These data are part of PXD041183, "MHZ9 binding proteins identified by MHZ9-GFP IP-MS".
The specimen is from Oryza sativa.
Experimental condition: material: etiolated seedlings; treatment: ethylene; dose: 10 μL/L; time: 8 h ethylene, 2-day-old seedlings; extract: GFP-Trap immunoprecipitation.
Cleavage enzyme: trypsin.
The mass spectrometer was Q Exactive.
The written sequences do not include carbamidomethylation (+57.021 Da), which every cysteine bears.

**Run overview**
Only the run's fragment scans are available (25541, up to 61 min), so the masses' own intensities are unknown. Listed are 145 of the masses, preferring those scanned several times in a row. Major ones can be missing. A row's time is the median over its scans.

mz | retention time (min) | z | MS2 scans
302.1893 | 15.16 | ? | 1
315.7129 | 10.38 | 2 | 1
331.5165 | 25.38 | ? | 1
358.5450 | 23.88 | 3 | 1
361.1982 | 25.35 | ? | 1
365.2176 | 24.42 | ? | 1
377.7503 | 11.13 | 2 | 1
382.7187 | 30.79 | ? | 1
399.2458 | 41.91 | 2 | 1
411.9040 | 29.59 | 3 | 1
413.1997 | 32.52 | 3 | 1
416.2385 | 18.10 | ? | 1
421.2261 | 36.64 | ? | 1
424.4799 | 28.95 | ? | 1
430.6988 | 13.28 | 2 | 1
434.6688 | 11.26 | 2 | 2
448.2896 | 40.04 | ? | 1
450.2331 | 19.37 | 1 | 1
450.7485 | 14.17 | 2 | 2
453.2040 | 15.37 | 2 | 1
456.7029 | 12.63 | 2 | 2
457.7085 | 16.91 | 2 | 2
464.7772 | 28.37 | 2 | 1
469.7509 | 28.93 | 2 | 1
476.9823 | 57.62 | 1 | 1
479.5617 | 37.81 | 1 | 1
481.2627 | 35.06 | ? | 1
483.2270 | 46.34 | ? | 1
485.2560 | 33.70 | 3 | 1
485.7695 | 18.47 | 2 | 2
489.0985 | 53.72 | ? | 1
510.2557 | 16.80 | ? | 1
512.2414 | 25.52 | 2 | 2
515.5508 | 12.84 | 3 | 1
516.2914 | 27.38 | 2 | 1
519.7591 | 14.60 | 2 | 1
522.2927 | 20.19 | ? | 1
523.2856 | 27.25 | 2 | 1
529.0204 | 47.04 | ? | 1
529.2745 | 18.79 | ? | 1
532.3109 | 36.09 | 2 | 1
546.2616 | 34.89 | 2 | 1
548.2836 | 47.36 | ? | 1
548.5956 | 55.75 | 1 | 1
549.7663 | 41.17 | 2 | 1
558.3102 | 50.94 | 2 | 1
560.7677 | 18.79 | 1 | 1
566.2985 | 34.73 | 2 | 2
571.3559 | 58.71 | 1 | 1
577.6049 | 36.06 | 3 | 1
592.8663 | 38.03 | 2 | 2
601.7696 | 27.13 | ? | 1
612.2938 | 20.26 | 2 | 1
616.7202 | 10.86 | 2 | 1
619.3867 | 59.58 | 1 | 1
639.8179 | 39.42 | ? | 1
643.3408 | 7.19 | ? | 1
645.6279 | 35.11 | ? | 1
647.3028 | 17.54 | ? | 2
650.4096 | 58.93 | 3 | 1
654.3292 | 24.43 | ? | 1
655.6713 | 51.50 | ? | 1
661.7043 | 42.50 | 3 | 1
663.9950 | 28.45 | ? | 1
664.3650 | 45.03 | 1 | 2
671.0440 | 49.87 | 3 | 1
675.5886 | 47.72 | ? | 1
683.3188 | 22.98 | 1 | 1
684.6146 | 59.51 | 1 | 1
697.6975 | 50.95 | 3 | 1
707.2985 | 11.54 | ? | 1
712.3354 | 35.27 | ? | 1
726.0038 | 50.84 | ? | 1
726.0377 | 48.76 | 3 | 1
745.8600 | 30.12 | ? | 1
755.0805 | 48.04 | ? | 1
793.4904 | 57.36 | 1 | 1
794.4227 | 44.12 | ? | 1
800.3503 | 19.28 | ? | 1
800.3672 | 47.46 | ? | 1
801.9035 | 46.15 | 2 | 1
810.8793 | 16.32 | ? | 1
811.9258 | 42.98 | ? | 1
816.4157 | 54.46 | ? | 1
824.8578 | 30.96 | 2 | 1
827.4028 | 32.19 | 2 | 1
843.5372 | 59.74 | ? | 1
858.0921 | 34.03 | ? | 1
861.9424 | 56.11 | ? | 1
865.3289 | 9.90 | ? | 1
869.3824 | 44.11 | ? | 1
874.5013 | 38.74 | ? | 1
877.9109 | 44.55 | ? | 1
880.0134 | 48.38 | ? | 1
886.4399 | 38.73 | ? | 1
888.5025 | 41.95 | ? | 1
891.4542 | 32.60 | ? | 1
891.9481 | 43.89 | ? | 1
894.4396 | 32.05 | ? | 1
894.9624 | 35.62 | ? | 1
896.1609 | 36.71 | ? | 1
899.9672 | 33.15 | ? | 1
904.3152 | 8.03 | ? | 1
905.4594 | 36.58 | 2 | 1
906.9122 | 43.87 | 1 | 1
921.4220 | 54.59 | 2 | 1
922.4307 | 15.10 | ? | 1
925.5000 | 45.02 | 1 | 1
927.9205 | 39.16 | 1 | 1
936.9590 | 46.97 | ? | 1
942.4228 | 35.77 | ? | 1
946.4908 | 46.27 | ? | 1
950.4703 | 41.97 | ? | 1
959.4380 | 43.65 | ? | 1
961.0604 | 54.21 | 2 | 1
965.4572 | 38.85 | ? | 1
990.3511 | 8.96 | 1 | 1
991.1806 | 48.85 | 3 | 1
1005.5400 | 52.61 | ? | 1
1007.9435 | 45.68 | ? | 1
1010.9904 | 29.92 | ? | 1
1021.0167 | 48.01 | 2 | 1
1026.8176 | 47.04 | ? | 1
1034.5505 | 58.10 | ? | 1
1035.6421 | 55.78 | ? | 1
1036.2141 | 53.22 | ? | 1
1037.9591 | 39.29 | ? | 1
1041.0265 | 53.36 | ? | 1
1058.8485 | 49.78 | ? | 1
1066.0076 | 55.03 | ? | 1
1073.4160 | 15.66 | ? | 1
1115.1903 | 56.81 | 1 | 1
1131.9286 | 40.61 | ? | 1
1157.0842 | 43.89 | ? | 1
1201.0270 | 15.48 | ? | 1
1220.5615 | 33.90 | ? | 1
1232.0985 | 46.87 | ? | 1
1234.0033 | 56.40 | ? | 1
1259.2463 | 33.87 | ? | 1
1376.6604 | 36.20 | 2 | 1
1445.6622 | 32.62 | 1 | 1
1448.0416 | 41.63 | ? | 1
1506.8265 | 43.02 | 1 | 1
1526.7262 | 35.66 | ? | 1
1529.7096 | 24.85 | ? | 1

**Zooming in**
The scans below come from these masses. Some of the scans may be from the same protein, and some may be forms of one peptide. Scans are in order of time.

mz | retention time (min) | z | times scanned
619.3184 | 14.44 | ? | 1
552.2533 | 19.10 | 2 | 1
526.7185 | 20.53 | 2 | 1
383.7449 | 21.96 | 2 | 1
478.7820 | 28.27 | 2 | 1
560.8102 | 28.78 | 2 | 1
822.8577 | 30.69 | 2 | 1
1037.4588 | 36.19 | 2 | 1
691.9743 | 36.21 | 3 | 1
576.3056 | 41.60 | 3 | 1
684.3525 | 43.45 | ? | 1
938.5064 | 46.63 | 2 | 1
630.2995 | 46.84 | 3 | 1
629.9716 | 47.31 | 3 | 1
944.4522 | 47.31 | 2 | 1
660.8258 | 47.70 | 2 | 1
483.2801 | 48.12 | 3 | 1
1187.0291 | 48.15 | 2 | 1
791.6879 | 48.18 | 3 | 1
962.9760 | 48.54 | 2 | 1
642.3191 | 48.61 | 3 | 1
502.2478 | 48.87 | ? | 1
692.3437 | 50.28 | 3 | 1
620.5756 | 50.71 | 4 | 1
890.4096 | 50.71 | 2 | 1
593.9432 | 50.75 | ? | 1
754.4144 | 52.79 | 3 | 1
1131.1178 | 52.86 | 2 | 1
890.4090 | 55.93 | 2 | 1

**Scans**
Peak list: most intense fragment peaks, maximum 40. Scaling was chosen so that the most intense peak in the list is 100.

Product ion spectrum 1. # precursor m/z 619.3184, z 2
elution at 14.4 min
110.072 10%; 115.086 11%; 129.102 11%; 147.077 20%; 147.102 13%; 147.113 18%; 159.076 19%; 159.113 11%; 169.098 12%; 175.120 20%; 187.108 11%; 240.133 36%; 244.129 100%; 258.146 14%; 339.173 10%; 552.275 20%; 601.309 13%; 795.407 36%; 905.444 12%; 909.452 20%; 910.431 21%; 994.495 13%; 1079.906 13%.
Interpreted peaks:
- y1 +Q, 147.077
- y2 +P, 244.129
- y5 +PPN, 552.275
- y7 +SR, 795.407
- y8 +N, 909.452
- b2 +VS, 187.108
- b3 +A, 258.146
- b10, 994.495
- b2-H2O, 169.098
- b3-H2O, 240.133
- a2, 159.113
- int(SA), 159.076
Assignment: VSAANSRPPNPQ (0.99)
Protein: Pyruvate decarboxylase 2 (PDC2, Q10MW3) (or a close relative)

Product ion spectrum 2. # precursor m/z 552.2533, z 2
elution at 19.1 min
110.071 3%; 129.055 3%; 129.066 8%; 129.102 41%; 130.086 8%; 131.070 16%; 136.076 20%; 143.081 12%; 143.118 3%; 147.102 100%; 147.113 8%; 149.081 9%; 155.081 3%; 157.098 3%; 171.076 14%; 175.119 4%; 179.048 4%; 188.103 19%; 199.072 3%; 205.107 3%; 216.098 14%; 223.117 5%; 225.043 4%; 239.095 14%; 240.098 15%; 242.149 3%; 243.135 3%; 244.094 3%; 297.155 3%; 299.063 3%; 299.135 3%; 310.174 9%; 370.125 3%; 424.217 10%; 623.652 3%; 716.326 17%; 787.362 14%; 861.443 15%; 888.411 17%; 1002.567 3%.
Interpreted peaks:
- y1 +K, 147.113
- y2 +Y, 310.174
- y3 +N, 424.217
- y5 +YE, 716.326
- y6 +A, 787.362
- y7 +T, 888.411
- b2 +NT, 216.098
- y1-H2O, 129.102
- y1-NH3, 130.086
- b2-NH3, 199.072
- b3-H2O, 299.135
- a2, 188.103
- Y immonium, 136.076
Assignment: NTTAYENYK (0.99)
Protein: Pyruvate decarboxylase 2 (PDC2, Q10MW3)

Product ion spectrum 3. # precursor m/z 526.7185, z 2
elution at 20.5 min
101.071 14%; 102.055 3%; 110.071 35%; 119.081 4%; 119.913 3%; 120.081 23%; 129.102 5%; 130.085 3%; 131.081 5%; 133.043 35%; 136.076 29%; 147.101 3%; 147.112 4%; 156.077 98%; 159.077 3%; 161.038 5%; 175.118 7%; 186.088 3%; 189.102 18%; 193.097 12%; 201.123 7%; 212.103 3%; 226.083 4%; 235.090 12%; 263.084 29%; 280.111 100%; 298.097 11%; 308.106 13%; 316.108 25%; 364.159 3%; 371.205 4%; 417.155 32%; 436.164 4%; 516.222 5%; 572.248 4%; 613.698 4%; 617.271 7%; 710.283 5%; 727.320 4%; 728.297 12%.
Interpreted peaks:
- y1 +H, 156.077
- y2 +C, 316.108
- y3 +T, 417.155
- y4 +V, 516.222
- y5 +T, 617.271
- b2 +CF, 308.106
- b3 +Q, 436.164
- y2-H2O, 298.097
- y6-H2O, 727.320
- y6-NH3, 728.297
- y6-H2O++, 364.159
- a1, 133.043
- a2, 280.111
- int(TV), 201.123
- Q immonium, 101.071
- H immonium, 110.071
- F immonium, 120.081
Assignment: CFQTVTCH (0.99)
Protein: Pyruvate decarboxylase 2 (PDC2, Q10MW3)

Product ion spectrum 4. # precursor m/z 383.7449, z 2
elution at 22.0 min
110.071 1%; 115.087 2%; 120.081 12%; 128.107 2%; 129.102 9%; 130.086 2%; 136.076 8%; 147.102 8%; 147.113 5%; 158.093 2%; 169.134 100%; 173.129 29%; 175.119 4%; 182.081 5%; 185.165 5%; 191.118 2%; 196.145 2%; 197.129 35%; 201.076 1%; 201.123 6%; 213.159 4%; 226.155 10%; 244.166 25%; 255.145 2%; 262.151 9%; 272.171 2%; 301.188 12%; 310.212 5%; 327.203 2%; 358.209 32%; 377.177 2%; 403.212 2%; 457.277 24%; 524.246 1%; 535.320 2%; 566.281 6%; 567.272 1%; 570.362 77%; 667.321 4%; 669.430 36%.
Interpreted peaks:
- y1 +K, 147.113
- y2 +P, 244.166
- y3 +G, 301.188
- y4 +G, 358.209
- y5 +V, 457.277
- y6 +L, 570.362
- y7 +V, 669.430
- b2 +PV, 197.129
- b3 +L, 310.212
- y1-H2O, 129.102
- y1-NH3, 130.086
- y2-H2O, 226.155
- a2, 169.134
- int(VL-CO), 185.165
- int(VL), 213.159
- int(LVGG), 327.203
Assignment: PVLVGGPK (0.99)
Protein: Pyruvate decarboxylase 2 (PDC2, Q10MW3)

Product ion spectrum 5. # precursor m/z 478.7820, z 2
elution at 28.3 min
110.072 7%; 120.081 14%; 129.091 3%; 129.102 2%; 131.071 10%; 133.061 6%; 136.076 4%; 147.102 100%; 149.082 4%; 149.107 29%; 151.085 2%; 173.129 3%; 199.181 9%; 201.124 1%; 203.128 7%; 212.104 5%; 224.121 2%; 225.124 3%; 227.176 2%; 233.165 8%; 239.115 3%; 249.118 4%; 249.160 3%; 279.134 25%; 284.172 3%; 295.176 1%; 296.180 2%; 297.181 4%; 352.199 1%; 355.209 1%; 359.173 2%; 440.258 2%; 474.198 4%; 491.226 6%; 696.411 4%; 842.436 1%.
Interpreted peaks:
- y2 +HK, 284.172
- y3 +A, 355.209
- y6 +EVI, 696.411
- y1-H2O, 129.102
- a2, 233.165
- H immonium, 110.072
- F immonium, 120.081
Assignment: FIEVIAHK (0.50); alternatively other (0.50)
Protein: Pyruvate decarboxylase 2 (PDC2, Q10MW3), if the peptide is right

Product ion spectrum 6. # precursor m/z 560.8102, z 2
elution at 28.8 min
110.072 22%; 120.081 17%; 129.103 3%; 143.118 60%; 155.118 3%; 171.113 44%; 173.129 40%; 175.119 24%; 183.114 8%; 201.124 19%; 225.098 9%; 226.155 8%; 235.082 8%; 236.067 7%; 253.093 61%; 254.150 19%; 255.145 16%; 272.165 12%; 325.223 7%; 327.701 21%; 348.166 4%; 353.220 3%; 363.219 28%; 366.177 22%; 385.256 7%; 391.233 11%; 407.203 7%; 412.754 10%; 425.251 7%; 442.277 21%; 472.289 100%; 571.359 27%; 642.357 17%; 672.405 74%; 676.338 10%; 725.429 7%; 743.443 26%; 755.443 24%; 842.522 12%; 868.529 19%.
Interpreted peaks:
- y1 +R, 175.119
- y4 +PGL, 442.277
- y6 +AE, 642.357
- y7 +I, 755.443
- y8 +L, 868.529
- b2 +DH, 253.093
- b3 +L, 366.177
- y4-NH3, 425.251
- b2-H2O, 235.082
- b3-H2O, 348.166
- a2, 225.098
- H immonium, 110.072
Assignment: DHLIAEPGLR (0.99)
Protein: Pyruvate decarboxylase 2 (PDC2, Q10MW3) (or a close relative)

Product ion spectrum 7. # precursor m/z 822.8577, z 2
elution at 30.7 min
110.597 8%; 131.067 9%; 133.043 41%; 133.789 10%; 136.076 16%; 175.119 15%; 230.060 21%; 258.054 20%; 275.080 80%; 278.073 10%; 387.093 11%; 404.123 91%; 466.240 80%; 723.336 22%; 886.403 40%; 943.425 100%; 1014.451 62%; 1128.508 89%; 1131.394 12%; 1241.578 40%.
Interpreted peaks:
- y1 +R, 175.119
- y4 +GYA, 466.240
- y7 +AAD, 723.336
- y8 +Y, 886.403
- y9 +G, 943.425
- y10 +A, 1014.451
- y11 +N, 1128.508
- y12 +L, 1241.578
- b2 +CN, 275.080
- b3 +E, 404.123
- b2-NH3, 258.054
- b3-NH3, 387.093
- a1, 133.043
- Y immonium, 136.076
Assignment: CNELNAGYAADGYAR (0.99)
Protein: Pyruvate decarboxylase 2 (PDC2, Q10MW3) (or a close relative)

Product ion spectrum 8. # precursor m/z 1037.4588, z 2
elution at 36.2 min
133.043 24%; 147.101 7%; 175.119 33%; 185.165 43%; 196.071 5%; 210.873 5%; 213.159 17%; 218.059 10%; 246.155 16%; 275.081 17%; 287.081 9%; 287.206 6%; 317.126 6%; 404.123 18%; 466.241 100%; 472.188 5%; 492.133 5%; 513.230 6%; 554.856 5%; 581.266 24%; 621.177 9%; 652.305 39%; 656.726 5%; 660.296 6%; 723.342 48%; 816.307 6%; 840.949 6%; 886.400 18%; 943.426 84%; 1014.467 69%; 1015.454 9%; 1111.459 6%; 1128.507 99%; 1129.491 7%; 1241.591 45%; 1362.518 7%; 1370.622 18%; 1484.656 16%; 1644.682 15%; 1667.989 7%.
Compared with scan 7, the neutral mass is about 429.20 Da heavier. Recurring here: scan 7's y1, y4, y7, y8, y9, y10, y11 and y12.
Interpreted peaks:
- y1 +R, 175.119
- y2 +A, 246.155
- y4 +GY, 466.241
- y5 +D, 581.266
- y6 +A, 652.305
- y7 +A, 723.342
- y8 +Y, 886.400
- y9 +G, 943.426
- y10 +A, 1014.467
- y11 +N, 1128.507
- y12 +L, 1241.591
- y13 +E, 1370.622
- y14 +N, 1484.656
- y15 +C, 1644.682
- b2 +LV, 213.159
- b7-NH3, 816.307
- a2, 185.165
- int(GC), 218.059
- int(CN), 275.081
- int(VGC), 317.126
- int(CNE), 404.123
- int(GCCN), 492.133
- C(cam) immonium, 133.043
Assignment: LVGCCNELNAGYAADGYAR (0.99)
Protein: Pyruvate decarboxylase 2 (PDC2, Q10MW3)

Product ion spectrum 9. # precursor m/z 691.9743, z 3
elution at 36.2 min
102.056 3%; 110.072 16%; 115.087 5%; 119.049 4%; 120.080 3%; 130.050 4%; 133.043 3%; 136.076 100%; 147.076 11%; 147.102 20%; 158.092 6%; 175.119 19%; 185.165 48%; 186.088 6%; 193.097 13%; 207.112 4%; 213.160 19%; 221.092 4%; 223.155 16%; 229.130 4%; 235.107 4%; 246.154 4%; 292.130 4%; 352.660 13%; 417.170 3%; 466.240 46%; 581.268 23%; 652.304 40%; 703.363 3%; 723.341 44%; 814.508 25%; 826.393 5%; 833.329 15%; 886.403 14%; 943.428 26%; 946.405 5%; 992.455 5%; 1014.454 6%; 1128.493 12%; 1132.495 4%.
Same neutral mass as scan 8, in a different charge state and at about the same time. The peaks in common include scan 8's y4, y5, y6, y7, y8, y9, y10 and y11.
Interpreted peaks:
- y1 +R, 175.119
- y2 +A, 246.154
- y4 +GY, 466.240
- y5 +D, 581.268
- y6 +A, 652.304
- y7 +A, 723.341
- y8 +Y, 886.403
- y9 +G, 943.428
- y10 +A, 1014.454
- y11 +N, 1128.493
- b2 +LV, 213.160
- b7, 833.329
- b8 +L, 946.405
- y1-NH3, 158.092
- y2-NH3, 229.130
- a2, 185.165
- int(NA), 186.088
- int(GY-CO), 193.097
- int(YA-CO), 207.112
- int(GY), 221.092
- int(YA), 235.107
- int(AGY), 292.130
- E immonium, 102.056
- C(cam) immonium, 133.043
- Y immonium, 136.076
Assignment: LVGCCNELNAGYAADGYAR (0.99)
Protein: Pyruvate decarboxylase 2 (PDC2, Q10MW3)

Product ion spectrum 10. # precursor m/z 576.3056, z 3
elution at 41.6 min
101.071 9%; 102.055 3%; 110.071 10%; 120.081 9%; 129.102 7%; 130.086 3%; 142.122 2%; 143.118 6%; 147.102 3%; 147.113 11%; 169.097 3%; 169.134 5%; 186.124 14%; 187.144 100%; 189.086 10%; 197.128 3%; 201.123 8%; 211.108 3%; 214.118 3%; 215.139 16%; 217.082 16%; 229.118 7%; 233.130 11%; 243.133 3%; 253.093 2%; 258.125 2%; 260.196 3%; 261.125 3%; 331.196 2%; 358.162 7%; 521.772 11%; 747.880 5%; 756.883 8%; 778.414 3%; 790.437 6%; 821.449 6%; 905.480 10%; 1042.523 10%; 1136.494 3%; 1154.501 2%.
Interpreted peaks:
- y1 +K, 147.113
- y2 +I, 260.196
- y7, 790.437
- y8 +D, 905.480
- y9 +H, 1042.523
- y9++, 521.772
- y13++, 756.883
- b2 +TI, 215.139
- y1-H2O, 129.102
- y1-NH3, 130.086
- y13-H2O++, 747.880
- b2-H2O, 197.128
- a2, 187.144
- int(NV-CO), 186.124
- int(EV-CO), 201.123
- int(EV-H2O), 211.108
- int(NV), 214.118
- int(EV), 229.118
- int(PY-CO), 233.130
- int(IE), 243.133
- int(HD), 253.093
- int(PY), 261.125
- int(EVE), 358.162
- E immonium, 102.055
- H immonium, 110.071
Assignment: TIEVEIHDGPYNVIK (0.90)
Protein: Pyruvate decarboxylase 2 (PDC2, Q10MW3) (or a close relative)

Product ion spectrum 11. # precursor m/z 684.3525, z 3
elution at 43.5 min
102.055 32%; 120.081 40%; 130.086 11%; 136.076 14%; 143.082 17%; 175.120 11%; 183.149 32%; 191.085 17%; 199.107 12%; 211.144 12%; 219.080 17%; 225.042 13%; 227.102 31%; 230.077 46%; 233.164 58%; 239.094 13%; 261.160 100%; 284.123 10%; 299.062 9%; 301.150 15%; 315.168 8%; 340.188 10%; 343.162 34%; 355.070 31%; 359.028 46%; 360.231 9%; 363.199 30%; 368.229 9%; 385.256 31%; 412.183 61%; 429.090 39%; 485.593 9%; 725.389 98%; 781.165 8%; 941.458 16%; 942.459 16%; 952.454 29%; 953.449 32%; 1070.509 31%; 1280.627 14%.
Interpreted peaks:
- y1 +R, 175.120
- y3 +PL, 385.256
- y6 +PNE, 725.389
- y6++, 363.199
- y8 +SE, 941.458
- y9 +E, 1070.509
- y11 +PL, 1280.627
- b2 +IF, 261.160
- b3 +V, 360.231
- y3-NH3, 368.229
- a2, 233.164
- int(PL-CO), 183.149
- int(PE-CO), 199.107
- int(PL), 211.144
- int(PE), 227.102
- int(PEG), 284.123
- int(PLE), 340.188
- int(PEGQ), 412.183
- E immonium, 102.055
- F immonium, 120.081
- y8 isotope, 942.459
Assignment: IFVPEGQPLESEPNEPLR (0.90)
Protein: Pyruvate decarboxylase 2 (PDC2, Q10MW3)

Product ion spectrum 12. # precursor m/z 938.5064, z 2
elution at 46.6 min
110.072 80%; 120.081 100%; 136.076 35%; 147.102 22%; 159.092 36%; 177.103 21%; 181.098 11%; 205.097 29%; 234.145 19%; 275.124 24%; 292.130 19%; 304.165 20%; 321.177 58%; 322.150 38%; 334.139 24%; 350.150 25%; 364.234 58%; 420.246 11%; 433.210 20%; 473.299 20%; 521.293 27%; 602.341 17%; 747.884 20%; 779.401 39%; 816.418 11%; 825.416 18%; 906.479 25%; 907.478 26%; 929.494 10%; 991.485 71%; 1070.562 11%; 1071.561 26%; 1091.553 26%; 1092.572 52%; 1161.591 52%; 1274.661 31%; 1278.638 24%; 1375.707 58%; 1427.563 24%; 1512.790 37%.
Interpreted peaks:
- y6, 779.401
- y8 +PD, 991.485
- y10 +GL, 1161.591
- y11 +I, 1274.661
- y12 +T, 1375.707
- y13 +H, 1512.790
- y14++ +H, 825.416
- b3 +ILH, 364.234
- b5 +HT, 602.341
- y13-H2O++, 747.884
- y14-H2O++, 816.418
- p-H2O++, 929.494
- int(HH), 275.124
- H immonium, 110.072
- F immonium, 120.081
Assignment: ILHHTIGLPDFSQELR (0.90)
Protein: Pyruvate decarboxylase 2 (PDC2, Q10MW3) (or a close relative)

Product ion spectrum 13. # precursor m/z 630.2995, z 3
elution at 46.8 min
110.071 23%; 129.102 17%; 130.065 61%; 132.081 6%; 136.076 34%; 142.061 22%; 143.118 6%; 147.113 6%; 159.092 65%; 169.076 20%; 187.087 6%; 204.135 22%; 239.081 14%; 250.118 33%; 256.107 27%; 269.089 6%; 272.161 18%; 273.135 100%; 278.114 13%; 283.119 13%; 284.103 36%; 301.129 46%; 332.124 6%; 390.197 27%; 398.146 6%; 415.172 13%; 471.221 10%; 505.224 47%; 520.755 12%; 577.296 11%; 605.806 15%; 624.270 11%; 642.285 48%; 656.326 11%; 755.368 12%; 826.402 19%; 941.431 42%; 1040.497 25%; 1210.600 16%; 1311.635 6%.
Interpreted peaks:
- y1 +K, 147.113
- y2 +G, 204.135
- y4 +GE, 390.197
- y5 +N[Deamidated], 505.224
- y6 +H, 642.285
- y7 +I, 755.368
- y8 +A, 826.402
- y9 +D, 941.431
- y9++, 471.221
- y10 +V, 1040.497
- y10++, 520.755
- y11++ +L, 577.296
- y12 +G, 1210.600
- y12++, 605.806
- y13 +T, 1311.635
- y13++, 656.326
- b2 +NW, 301.129
- b3 +N, 415.172
- y1-H2O, 129.102
- y4-NH3++, 187.087
- y6-H2O, 624.270
- b2-H2O, 283.119
- b2-NH3, 284.103
- b3-NH3, 398.146
- a2, 273.135
- int(NY-CO), 250.118
- int(TGL), 272.161
- int(NY), 278.114
- H immonium, 110.071
- Y immonium, 136.076
- W immonium, 159.092
Assignment: NWNYTGLVDAIHN[Deamidated]GEGK (0.99)
Protein: Pyruvate decarboxylase 2 (PDC2, Q10MW3)

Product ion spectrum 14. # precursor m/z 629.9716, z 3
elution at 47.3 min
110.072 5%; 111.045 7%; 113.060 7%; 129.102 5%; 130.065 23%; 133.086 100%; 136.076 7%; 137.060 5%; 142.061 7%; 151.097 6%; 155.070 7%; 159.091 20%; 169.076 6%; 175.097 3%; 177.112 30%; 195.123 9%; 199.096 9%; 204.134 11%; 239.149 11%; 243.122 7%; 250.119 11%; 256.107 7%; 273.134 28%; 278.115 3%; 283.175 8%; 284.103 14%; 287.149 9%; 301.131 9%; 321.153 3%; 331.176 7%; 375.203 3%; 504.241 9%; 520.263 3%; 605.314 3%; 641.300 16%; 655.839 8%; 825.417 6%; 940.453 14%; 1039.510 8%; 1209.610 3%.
Against scan 13, this peptide measures about 0.98 Da lighter. The peaks in common include scan 13's b2 and y2. Shifted by that mass: that scan's y5 to 504.241, y6 to 641.300, y8 to 825.417, y9 to 940.453, y10 to 1039.510.
Interpreted peaks:
- y2 +GK, 204.134
- y5 +NGE, 504.241
- y6 +H, 641.300
- y6++, 321.153
- y8 +AI, 825.417
- y9 +D, 940.453
- y10 +V, 1039.510
- y10++, 520.263
- y12 +GL, 1209.610
- y12++, 605.314
- y13++ +T, 655.839
- b2 +NW, 301.131
- y1-H2O, 129.102
- b2-NH3, 284.103
- a2, 273.134
- H immonium, 110.072
- Y immonium, 136.076
- W immonium, 159.091
Assignment: NWNYTGLVDAIHNGEGK (0.99)
Protein: Pyruvate decarboxylase 2 (PDC2, Q10MW3)

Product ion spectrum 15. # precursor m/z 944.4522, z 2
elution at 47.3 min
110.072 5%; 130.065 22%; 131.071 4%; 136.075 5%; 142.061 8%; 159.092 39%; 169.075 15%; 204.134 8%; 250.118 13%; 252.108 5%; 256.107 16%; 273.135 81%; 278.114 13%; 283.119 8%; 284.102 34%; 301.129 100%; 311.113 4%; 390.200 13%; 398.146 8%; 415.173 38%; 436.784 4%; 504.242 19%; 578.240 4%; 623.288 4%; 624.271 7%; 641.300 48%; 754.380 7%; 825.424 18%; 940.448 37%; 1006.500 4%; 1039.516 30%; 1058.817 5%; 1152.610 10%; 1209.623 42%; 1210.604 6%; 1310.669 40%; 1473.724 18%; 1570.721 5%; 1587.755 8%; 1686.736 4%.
Same neutral mass as scan 14, at another charge and at about the same time. The peaks in common include scan 14's b2, y2, y5, y6, y8, y9, y10 and y12.
Interpreted peaks:
- y2 +GK, 204.134
- y4 +GE, 390.200
- y5 +N, 504.242
- y6 +H, 641.300
- y7 +I, 754.380
- y8 +A, 825.424
- y9 +D, 940.448
- y10 +V, 1039.516
- y11 +L, 1152.610
- y12 +G, 1209.623
- y13 +T, 1310.669
- y14 +Y, 1473.724
- b2 +NW, 301.129
- b3 +N, 415.173
- b4 +Y, 578.240
- y6-H2O, 623.288
- y6-NH3, 624.271
- b2-H2O, 283.119
- b2-NH3, 284.102
- b3-NH3, 398.146
- a2, 273.135
- int(NY-CO), 250.118
- int(HN), 252.108
- int(NY), 278.114
- H immonium, 110.072
- Y immonium, 136.075
- W immonium, 159.092
Assignment: NWNYTGLVDAIHNGEGK (0.99)
Protein: Pyruvate decarboxylase 2 (PDC2, Q10MW3)

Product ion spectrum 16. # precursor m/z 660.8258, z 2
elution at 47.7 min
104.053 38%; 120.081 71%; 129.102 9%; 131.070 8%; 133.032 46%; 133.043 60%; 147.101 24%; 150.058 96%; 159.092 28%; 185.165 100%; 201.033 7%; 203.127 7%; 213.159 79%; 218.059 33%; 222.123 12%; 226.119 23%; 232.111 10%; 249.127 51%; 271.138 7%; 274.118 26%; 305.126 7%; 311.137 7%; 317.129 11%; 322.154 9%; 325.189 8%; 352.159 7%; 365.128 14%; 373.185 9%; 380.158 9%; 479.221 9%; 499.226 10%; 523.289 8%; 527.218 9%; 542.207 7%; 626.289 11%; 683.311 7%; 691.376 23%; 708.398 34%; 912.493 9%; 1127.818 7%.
Interpreted peaks:
- y1 +M, 150.058
- y2 +V, 249.127
- b2 +VI, 213.159
- b8, 708.398
- b10 +FG, 912.493
- b6-NH3, 523.289
- b8-NH3, 691.376
- a2, 185.165
- int(GC), 218.059
- int(GPA), 226.119
- int(VGN), 271.138
- int(GCV), 317.129
- int(FGC), 365.128
- int(GPAF), 373.185
- M immonium, 104.053
- F immonium, 120.081
- C(cam) immonium, 133.043
Assignment: VIVGNGPAFGCVM (0.85); alternatively other (0.15)
Protein: Pyruvate decarboxylase 2 (PDC2, Q10MW3)

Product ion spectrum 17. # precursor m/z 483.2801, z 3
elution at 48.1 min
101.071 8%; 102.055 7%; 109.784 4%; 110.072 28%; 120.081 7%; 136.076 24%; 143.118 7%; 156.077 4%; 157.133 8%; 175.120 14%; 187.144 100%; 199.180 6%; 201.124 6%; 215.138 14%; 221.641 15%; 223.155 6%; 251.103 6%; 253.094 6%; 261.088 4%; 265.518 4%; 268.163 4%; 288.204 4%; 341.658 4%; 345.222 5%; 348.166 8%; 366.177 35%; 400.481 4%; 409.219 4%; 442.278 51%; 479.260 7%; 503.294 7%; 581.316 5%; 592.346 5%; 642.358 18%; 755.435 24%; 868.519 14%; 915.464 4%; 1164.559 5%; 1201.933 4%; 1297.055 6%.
Compared with scan 6, this peptide measures about 327.21 Da heavier. Recurring here: that scan's y1, y4, y6, y7 and y8.
Interpreted peaks:
- y1 +R, 175.120
- y2 +L, 288.204
- y3 +G, 345.222
- y4 +P, 442.278
- y4++, 221.641
- y6 +AE, 642.358
- y7 +I, 755.435
- y8 +L, 868.519
- y9++ +H, 503.294
- b2 +TL, 215.138
- a2, 187.144
- int(DH), 253.094
- int(PGL), 268.163
- int(LDH), 366.177
- int(LLDH), 479.260
- E immonium, 102.055
- H immonium, 110.072
Assignment: TLLDHLIAEPGLR (0.99)
Protein: Pyruvate decarboxylase 2 (PDC2, Q10MW3) (or a close relative)

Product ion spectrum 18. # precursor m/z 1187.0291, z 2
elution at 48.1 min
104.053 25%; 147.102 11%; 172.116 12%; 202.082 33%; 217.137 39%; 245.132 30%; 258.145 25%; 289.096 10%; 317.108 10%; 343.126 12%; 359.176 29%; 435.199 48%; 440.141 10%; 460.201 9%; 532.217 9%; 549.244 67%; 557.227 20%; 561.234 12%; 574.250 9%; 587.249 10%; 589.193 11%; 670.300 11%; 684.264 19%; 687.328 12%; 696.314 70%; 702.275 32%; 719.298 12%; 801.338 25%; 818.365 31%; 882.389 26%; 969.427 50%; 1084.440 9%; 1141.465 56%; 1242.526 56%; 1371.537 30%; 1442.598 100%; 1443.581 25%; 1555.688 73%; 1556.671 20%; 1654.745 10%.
Interpreted peaks:
- y3 +CQK, 435.199
- y4 +N, 549.244
- y5 +F, 696.314
- y6 +W, 882.389
- y7 +S, 969.427
- y8 +D, 1084.440
- y9 +G, 1141.465
- y10 +T, 1242.526
- y11 +E, 1371.537
- y12 +A, 1442.598
- y13 +I, 1555.688
- y14 +V, 1654.745
- b2 +ML, 245.132
- b3 +N, 359.176
- b5 +SD, 561.234
- b7 +SA, 719.298
- b8 +V, 818.365
- y2-NH3, 258.145
- y4-NH3, 532.217
- b7-NH3, 702.275
- b8-NH3, 801.338
- a2, 217.137
- int(NS), 202.082
- int(CQ), 289.096
- int(NSD), 317.108
- M immonium, 104.053
Assignment: MLNSDSAVIAETGDSWFNCQK (0.99)
Protein: Pyruvate decarboxylase 2 (PDC2, Q10MW3)

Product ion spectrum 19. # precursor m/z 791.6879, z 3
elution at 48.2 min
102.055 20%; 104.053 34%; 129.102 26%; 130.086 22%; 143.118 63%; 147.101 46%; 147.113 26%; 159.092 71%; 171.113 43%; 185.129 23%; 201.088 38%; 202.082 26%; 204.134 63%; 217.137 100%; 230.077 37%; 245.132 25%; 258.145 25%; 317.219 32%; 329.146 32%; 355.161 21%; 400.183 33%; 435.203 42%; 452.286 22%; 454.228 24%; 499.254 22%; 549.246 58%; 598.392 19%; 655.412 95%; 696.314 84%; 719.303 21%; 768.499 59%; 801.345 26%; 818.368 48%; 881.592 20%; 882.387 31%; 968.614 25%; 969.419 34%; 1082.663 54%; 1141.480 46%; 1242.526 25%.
Same neutral mass as scan 18, at another charge and at about the same time. The peaks in common include scan 18's b8, y3, y4, y5, y6, y7, y9 and y10.
Interpreted peaks:
- y1 +K, 147.113
- y3 +CQ, 435.203
- y4 +N, 549.246
- y5 +F, 696.314
- y6 +W, 882.387
- y7 +S, 969.419
- y9 +GD, 1141.480
- y10 +T, 1242.526
- b2 +ML, 245.132
- b7, 719.303
- b8 +V, 818.368
- y1-H2O, 129.102
- y1-NH3, 130.086
- y2-NH3, 258.145
- b8-NH3, 801.345
- a2, 217.137
- int(AV-CO), 143.118
- int(AV), 171.113
- int(IA), 185.129
- int(AE), 201.088
- int(NS), 202.082
- E immonium, 102.055
- M immonium, 104.053
- W immonium, 159.092
Assignment: MLNSDSAVIAETGDSWFNCQK (0.99)
Protein: Pyruvate decarboxylase 2 (PDC2, Q10MW3)

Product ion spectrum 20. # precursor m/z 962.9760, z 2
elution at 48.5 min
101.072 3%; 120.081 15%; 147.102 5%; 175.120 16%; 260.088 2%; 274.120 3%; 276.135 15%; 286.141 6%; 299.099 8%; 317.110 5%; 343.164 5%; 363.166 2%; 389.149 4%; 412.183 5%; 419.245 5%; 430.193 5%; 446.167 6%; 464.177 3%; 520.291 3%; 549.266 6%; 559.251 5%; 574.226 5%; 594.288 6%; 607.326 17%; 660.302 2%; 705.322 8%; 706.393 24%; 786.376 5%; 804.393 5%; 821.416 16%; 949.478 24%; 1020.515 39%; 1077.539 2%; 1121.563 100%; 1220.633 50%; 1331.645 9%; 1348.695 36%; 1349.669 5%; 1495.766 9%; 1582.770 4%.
Interpreted peaks:
- y1 +R, 175.120
- y3 +MI, 419.245
- y4 +T, 520.291
- y5 +S, 607.326
- y6 +V, 706.393
- y7 +D, 821.416
- y8 +Q, 949.478
- y9 +A, 1020.515
- y10 +T, 1121.563
- y11 +V, 1220.633
- y12 +Q, 1348.695
- y13 +F, 1495.766
- b3 +IGD, 286.141
- b4 +G, 343.164
- b5 +S, 430.193
- b7 +FQ, 705.322
- b8 +V, 804.393
- b5-H2O, 412.183
- b6-H2O, 559.251
- b8-H2O, 786.376
- int(DGS), 260.088
- int(FQ), 276.135
- int(GDGS), 317.110
- int(SFQ), 363.166
- Q immonium, 101.072
- F immonium, 120.081
Assignment: IGDGSFQVTAQDVSTMIR (0.70); alternatively IGDGSFQVTAQDVSTMLR (0.30)
I/L variants: identical fragment masses.
Protein: Pyruvate decarboxylase 2 (PDC2, Q10MW3) (or a close relative)

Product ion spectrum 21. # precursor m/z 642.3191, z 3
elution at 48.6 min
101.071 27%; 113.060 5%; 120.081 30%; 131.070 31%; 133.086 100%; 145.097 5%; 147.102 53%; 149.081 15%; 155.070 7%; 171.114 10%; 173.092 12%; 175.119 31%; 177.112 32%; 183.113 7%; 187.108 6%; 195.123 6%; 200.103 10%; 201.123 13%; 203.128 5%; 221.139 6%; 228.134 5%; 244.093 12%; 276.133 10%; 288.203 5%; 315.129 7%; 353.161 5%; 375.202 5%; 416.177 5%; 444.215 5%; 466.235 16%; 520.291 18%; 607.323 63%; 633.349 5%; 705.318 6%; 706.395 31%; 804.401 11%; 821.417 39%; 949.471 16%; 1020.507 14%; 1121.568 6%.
Interpreted peaks:
- y1 +R, 175.119
- y2 +I, 288.203
- y4 +TM, 520.291
- y5 +S, 607.323
- y6 +V, 706.395
- y7 +D, 821.417
- y8 +Q, 949.471
- y9 +A, 1020.507
- y10 +T, 1121.568
- b2 +IG, 171.114
- b7, 705.318
- b8 +V, 804.401
- y8-H2O++, 466.235
- int(TA-CO), 145.097
- int(TA), 173.092
- int(VT-H2O), 183.113
- int(VS), 187.108
- int(AQ), 200.103
- int(VT), 201.123
- int(QV), 228.134
- int(QD), 244.093
- int(FQ), 276.133
- int(AQD), 315.129
- int(FQV), 375.202
- int(TAQD), 416.177
- Q immonium, 101.071
- F immonium, 120.081
Assignment: IGDGSFQVTAQDVSTMIR (0.70); alternatively IGDGSFQVTAQDVSTMLR (0.30)
I/L variants: identical fragment masses.
Protein: Pyruvate decarboxylase 2 (PDC2, Q10MW3) (or a close relative)

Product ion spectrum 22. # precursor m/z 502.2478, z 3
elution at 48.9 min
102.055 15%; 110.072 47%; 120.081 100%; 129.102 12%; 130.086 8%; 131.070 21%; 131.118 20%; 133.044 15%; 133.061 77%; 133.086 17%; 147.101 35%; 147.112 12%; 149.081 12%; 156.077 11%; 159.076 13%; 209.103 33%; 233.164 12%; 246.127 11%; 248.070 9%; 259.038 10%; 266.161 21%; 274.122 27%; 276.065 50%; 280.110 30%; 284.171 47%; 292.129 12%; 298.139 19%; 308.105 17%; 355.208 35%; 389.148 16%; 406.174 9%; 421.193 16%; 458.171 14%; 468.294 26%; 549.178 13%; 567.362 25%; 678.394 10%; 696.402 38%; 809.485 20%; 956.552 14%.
Interpreted peaks:
- y1 +K, 147.112
- y2 +H, 284.171
- y3 +A, 355.208
- y4 +I, 468.294
- y5 +V, 567.362
- y6 +E, 696.402
- y7 +I, 809.485
- y8 +F, 956.552
- b2 +DC, 276.065
- b3 +L, 389.148
- b4 +C, 549.178
- y1-H2O, 129.102
- y1-NH3, 130.086
- y2-H2O, 266.161
- y6-H2O, 678.394
- a2, 248.070
- int(AH), 209.103
- int(CL-CO), 246.127
- int(CL), 274.122
- int(CF-CO), 280.110
- int(CF), 308.105
- E immonium, 102.055
- H immonium, 110.072
- F immonium, 120.081
- C(cam) immonium, 133.044
Assignment: DCLCFIEVIAHK (0.99)
Protein: Pyruvate decarboxylase 2 (PDC2, Q10MW3)

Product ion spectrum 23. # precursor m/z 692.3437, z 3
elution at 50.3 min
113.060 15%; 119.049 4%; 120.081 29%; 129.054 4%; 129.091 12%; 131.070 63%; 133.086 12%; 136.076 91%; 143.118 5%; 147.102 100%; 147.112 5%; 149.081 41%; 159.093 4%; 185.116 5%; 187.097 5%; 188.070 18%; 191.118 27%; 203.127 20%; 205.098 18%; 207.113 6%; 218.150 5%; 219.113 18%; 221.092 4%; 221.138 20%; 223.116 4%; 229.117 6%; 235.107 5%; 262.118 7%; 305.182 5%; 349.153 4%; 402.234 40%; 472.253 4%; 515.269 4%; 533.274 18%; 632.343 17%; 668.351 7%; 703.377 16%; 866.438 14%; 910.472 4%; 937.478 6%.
Interpreted peaks:
- y1 +K, 147.112
- y2 +A, 218.150
- y3 +S, 305.182
- y4 +P, 402.234
- y5 +M, 533.274
- y6 +V, 632.343
- y7 +A, 703.377
- y8 +Y, 866.438
- y9 +A, 937.478
- b2 +AF, 219.113
- y5-H2O, 515.269
- a2, 191.118
- int(YA-CO), 207.113
- int(GY), 221.092
- int(DL), 229.117
- int(YA), 235.107
- F immonium, 120.081
- Y immonium, 136.076
Assignment: AFVDLVDASGYAYAVMPSAK (0.99)
Protein: Pyruvate decarboxylase 2 (PDC2, Q10MW3)

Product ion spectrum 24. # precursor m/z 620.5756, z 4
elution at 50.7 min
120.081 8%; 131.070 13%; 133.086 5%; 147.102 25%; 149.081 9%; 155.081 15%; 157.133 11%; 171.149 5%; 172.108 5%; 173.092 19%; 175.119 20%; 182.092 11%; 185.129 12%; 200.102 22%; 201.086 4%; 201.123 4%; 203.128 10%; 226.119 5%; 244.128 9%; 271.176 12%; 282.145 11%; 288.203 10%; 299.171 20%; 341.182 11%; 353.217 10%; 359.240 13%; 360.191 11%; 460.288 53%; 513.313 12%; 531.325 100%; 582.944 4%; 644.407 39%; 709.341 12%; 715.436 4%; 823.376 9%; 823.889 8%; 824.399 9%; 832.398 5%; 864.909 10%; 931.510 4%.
Interpreted peaks:
- y1 +R, 175.119
- y2 +L, 288.203
- y3 +A, 359.240
- y4 +T, 460.288
- y5 +A, 531.325
- y6 +I, 644.407
- b2 +QA, 200.102
- b3 +V, 299.171
- b15++, 832.398
- y5-H2O, 513.313
- b2-H2O, 182.092
- b3-NH3, 282.145
- b13-H2O++, 709.341
- b15-NH3++, 823.889
- a2, 172.108
- a3, 271.176
- int(TA-H2O), 155.081
- int(AI-CO), 157.133
- int(TA), 173.092
- int(AI), 185.129
- int(VT), 201.123
- int(ATA-H2O), 226.119
- int(ATA), 244.128
Assignment: QAVVTNLEDAHEQIDTAIATALR (0.99)
Protein: Pyruvate decarboxylase 2 (PDC2, Q10MW3)

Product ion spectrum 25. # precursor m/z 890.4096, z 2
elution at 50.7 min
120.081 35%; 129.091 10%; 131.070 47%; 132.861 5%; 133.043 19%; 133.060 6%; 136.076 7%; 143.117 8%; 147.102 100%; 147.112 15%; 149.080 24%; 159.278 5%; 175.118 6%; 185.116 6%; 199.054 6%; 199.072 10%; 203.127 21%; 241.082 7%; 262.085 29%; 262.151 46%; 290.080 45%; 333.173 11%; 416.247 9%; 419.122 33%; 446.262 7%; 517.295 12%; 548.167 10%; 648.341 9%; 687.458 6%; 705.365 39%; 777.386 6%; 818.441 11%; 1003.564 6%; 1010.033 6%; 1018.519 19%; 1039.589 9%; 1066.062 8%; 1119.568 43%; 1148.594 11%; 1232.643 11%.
Interpreted peaks:
- y1 +K, 147.112
- y3 +GE, 333.173
- y4 +L, 446.262
- y5 +A, 517.295
- y6 +M, 648.341
- y7 +G, 705.365
- y8 +I, 818.441
- y10 +EA, 1018.519
- y11 +T, 1119.568
- y12 +L, 1232.643
- b2 +CE, 290.080
- b3 +E, 419.122
- b4 +E, 548.167
- a1, 133.043
- a2, 262.085
Assignment: CEEELTEAIGMALGEK (0.99)
Protein: Pyruvate decarboxylase 2 (PDC2, Q10MW3)

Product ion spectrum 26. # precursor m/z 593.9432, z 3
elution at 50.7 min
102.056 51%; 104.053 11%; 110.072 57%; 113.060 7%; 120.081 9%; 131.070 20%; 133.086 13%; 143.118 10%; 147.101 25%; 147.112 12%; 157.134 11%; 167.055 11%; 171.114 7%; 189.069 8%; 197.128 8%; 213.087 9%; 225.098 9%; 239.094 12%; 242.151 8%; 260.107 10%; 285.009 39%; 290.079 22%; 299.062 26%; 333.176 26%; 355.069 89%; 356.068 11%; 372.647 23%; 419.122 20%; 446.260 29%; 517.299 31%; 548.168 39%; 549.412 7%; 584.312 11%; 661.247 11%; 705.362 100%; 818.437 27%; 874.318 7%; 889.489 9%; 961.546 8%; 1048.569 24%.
Same neutral mass as scan 25, in a different charge state and at about the same time. The peaks in common include scan 25's b3, b4, y1, y3, y4, y5, y7 and y8.
Interpreted peaks:
- y1 +K, 147.112
- y3 +GE, 333.176
- y4 +L, 446.260
- y5 +A, 517.299
- y7 +GM, 705.362
- y8 +I, 818.437
- y9 +A, 889.489
- b2 +CE, 290.079
- b3 +E, 419.122
- b4 +E, 548.168
- b5 +L, 661.247
- int(AIG), 242.151
- int(GMA), 260.107
- E immonium, 102.056
- M immonium, 104.053
Assignment: CEEELTEAIGMALGEK (0.99)
Protein: Pyruvate decarboxylase 2 (PDC2, Q10MW3)

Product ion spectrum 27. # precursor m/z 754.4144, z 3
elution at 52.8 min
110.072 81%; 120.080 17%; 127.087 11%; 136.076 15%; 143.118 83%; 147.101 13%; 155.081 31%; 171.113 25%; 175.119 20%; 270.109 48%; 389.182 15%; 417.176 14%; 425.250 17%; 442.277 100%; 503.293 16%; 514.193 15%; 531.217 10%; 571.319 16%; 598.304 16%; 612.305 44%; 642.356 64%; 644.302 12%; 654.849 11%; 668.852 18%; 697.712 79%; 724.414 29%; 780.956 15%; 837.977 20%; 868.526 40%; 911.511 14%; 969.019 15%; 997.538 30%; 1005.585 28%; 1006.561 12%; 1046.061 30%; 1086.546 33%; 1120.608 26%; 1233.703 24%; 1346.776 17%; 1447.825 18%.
Against scan 17, this peptide measures about 813.40 Da heavier. The peaks in common include that scan's y1, y4, y6, y8 and y9++.
Interpreted peaks:
- y1 +R, 175.119
- y4 +PGL, 442.277
- y5 +E, 571.319
- y6 +A, 642.356
- y8 +LI, 868.526
- y9 +H, 1005.585
- y9++, 503.293
- y10 +D, 1120.608
- y11 +L, 1233.703
- y12 +L, 1346.776
- y13 +T, 1447.825
- y13++, 724.414
- y14++ +L, 780.956
- y15++ +N, 837.977
- y16++ +F, 911.511
- y17++ +D, 969.019
- y18++ +G, 997.538
- y19++ +P, 1046.061
- y19+++, 697.712
- b2 +AV, 171.113
- y4-NH3, 425.250
- a2, 143.118
- int(PG-CO), 127.087
- int(PG), 155.081
- int(PGD), 270.109
- int(PGDF), 417.176
- int(PGDFN), 531.217
- int(PGDFNL), 644.302
- H immonium, 110.072
- F immonium, 120.080
Assignment: AVPGDFNLTLLDHLIAEPGLR (0.99)
Protein: Pyruvate decarboxylase 2 (PDC2, Q10MW3) (or a close relative)

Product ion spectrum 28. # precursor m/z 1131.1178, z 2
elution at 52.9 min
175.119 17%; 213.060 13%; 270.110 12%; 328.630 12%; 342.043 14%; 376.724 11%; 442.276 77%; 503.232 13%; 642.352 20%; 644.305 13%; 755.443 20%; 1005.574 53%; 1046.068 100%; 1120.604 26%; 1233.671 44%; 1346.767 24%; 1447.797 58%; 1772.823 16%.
The same neutral mass as scan 27, at another charge and at about the same time. Shared peaks include scan 27's y1, y4, y6, y9, y10, y12, y13 and y19++.
Interpreted peaks:
- y1 +R, 175.119
- y4 +PGL, 442.276
- y6 +AE, 642.352
- y7 +I, 755.443
- y9 +HL, 1005.574
- y10 +D, 1120.604
- y11 +L, 1233.671
- y12 +L, 1346.767
- y13 +T, 1447.797
- y19++, 1046.068
Assignment: AVPGDFNLTLLDHLIAEPGLR (0.90)
Protein: Pyruvate decarboxylase 2 (PDC2, Q10MW3) (or a close relative)

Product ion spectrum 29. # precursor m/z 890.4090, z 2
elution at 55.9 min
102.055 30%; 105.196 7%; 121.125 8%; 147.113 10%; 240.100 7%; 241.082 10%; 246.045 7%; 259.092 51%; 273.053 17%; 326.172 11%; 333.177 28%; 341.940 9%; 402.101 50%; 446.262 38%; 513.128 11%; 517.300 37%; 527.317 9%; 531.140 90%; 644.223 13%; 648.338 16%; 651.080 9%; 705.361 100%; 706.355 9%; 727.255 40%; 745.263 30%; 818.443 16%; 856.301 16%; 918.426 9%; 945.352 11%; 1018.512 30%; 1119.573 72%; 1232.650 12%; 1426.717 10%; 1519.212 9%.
Same precursor as scan 25, but 5 min later. The peaks in common include that scan's y3, y4, y5, y6, y7, y8, y11 and y12.
Interpreted peaks:
- y1 +K, 147.113
- y3 +GE, 333.177
- y4 +L, 446.262
- y5 +A, 517.300
- y6 +M, 648.338
- y7 +G, 705.361
- y8 +I, 818.443
- y11 +TEA, 1119.573
- y12 +L, 1232.650
- int(EE-H2O), 241.082
- int(EE), 259.092
- E immonium, 102.055
Assignment: CEEELTEAIGMALGEK (0.99)
Protein: Pyruvate decarboxylase 2 (PDC2, Q10MW3)

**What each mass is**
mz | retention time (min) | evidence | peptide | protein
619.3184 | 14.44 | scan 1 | VSAANSRPPNPQ | PDC2 (or a close relative)
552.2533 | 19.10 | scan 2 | NTTAYENYK | PDC2
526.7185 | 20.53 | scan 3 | CFQTVTCH | PDC2
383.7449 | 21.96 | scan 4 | PVLVGGPK | PDC2
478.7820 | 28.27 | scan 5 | FIEVIAHK (uncertain) | PDC2, if the peptide is right
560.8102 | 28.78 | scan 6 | DHLIAEPGLR | PDC2 (or a close relative)
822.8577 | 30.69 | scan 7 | CNELNAGYAADGYAR | PDC2 (or a close relative)
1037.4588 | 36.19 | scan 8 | LVGCCNELNAGYAADGYAR | PDC2
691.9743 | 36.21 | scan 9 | LVGCCNELNAGYAADGYAR | PDC2
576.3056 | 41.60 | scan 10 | TIEVEIHDGPYNVIK | PDC2 (or a close relative)
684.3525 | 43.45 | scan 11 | IFVPEGQPLESEPNEPLR | PDC2
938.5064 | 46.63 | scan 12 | ILHHTIGLPDFSQELR | PDC2 (or a close relative)
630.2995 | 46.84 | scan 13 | NWNYTGLVDAIHN[Deamidated]GEGK | PDC2
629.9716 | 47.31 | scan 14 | NWNYTGLVDAIHNGEGK | PDC2
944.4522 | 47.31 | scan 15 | NWNYTGLVDAIHNGEGK | PDC2
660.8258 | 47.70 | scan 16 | VIVGNGPAFGCVM | PDC2
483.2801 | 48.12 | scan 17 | TLLDHLIAEPGLR | PDC2 (or a close relative)
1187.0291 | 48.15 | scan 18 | MLNSDSAVIAETGDSWFNCQK | PDC2
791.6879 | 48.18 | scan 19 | MLNSDSAVIAETGDSWFNCQK | PDC2
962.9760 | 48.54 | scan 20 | IGDGSFQVTAQDVSTMIR (I or L uncertain) | PDC2 (or a close relative)
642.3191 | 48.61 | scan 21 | IGDGSFQVTAQDVSTMIR (I or L uncertain) | PDC2 (or a close relative)
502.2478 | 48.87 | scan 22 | DCLCFIEVIAHK | PDC2
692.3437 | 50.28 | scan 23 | AFVDLVDASGYAYAVMPSAK | PDC2
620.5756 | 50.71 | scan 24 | QAVVTNLEDAHEQIDTAIATALR | PDC2
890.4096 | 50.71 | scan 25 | CEEELTEAIGMALGEK | PDC2
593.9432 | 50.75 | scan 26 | CEEELTEAIGMALGEK | PDC2
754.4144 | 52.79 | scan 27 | AVPGDFNLTLLDHLIAEPGLR | PDC2 (or a close relative)
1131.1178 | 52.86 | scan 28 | AVPGDFNLTLLDHLIAEPGLR | PDC2 (or a close relative)
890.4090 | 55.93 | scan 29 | CEEELTEAIGMALGEK | PDC2

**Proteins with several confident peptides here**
- Scans 1, 2, 3, 4, 6, 7, 8, 9, 10, 11, 12, 13, 14, 15, 16, 17, 18, 19, 20, 21, 22, 23, 24, 25, 26, 27, 28 and 29: 20 peptides of Pyruvate decarboxylase 2 (PDC2, Q10MW3). These scans cover residues 64-103, 152-198, 255-262, 271-290, 355-367, 382-390, 392-409, 420-440, 481-498, 514-545, 553-580 and 594-605 of its 605 residues. 8 of the peptides could also come from a close relative. Scan 5 may belong here too.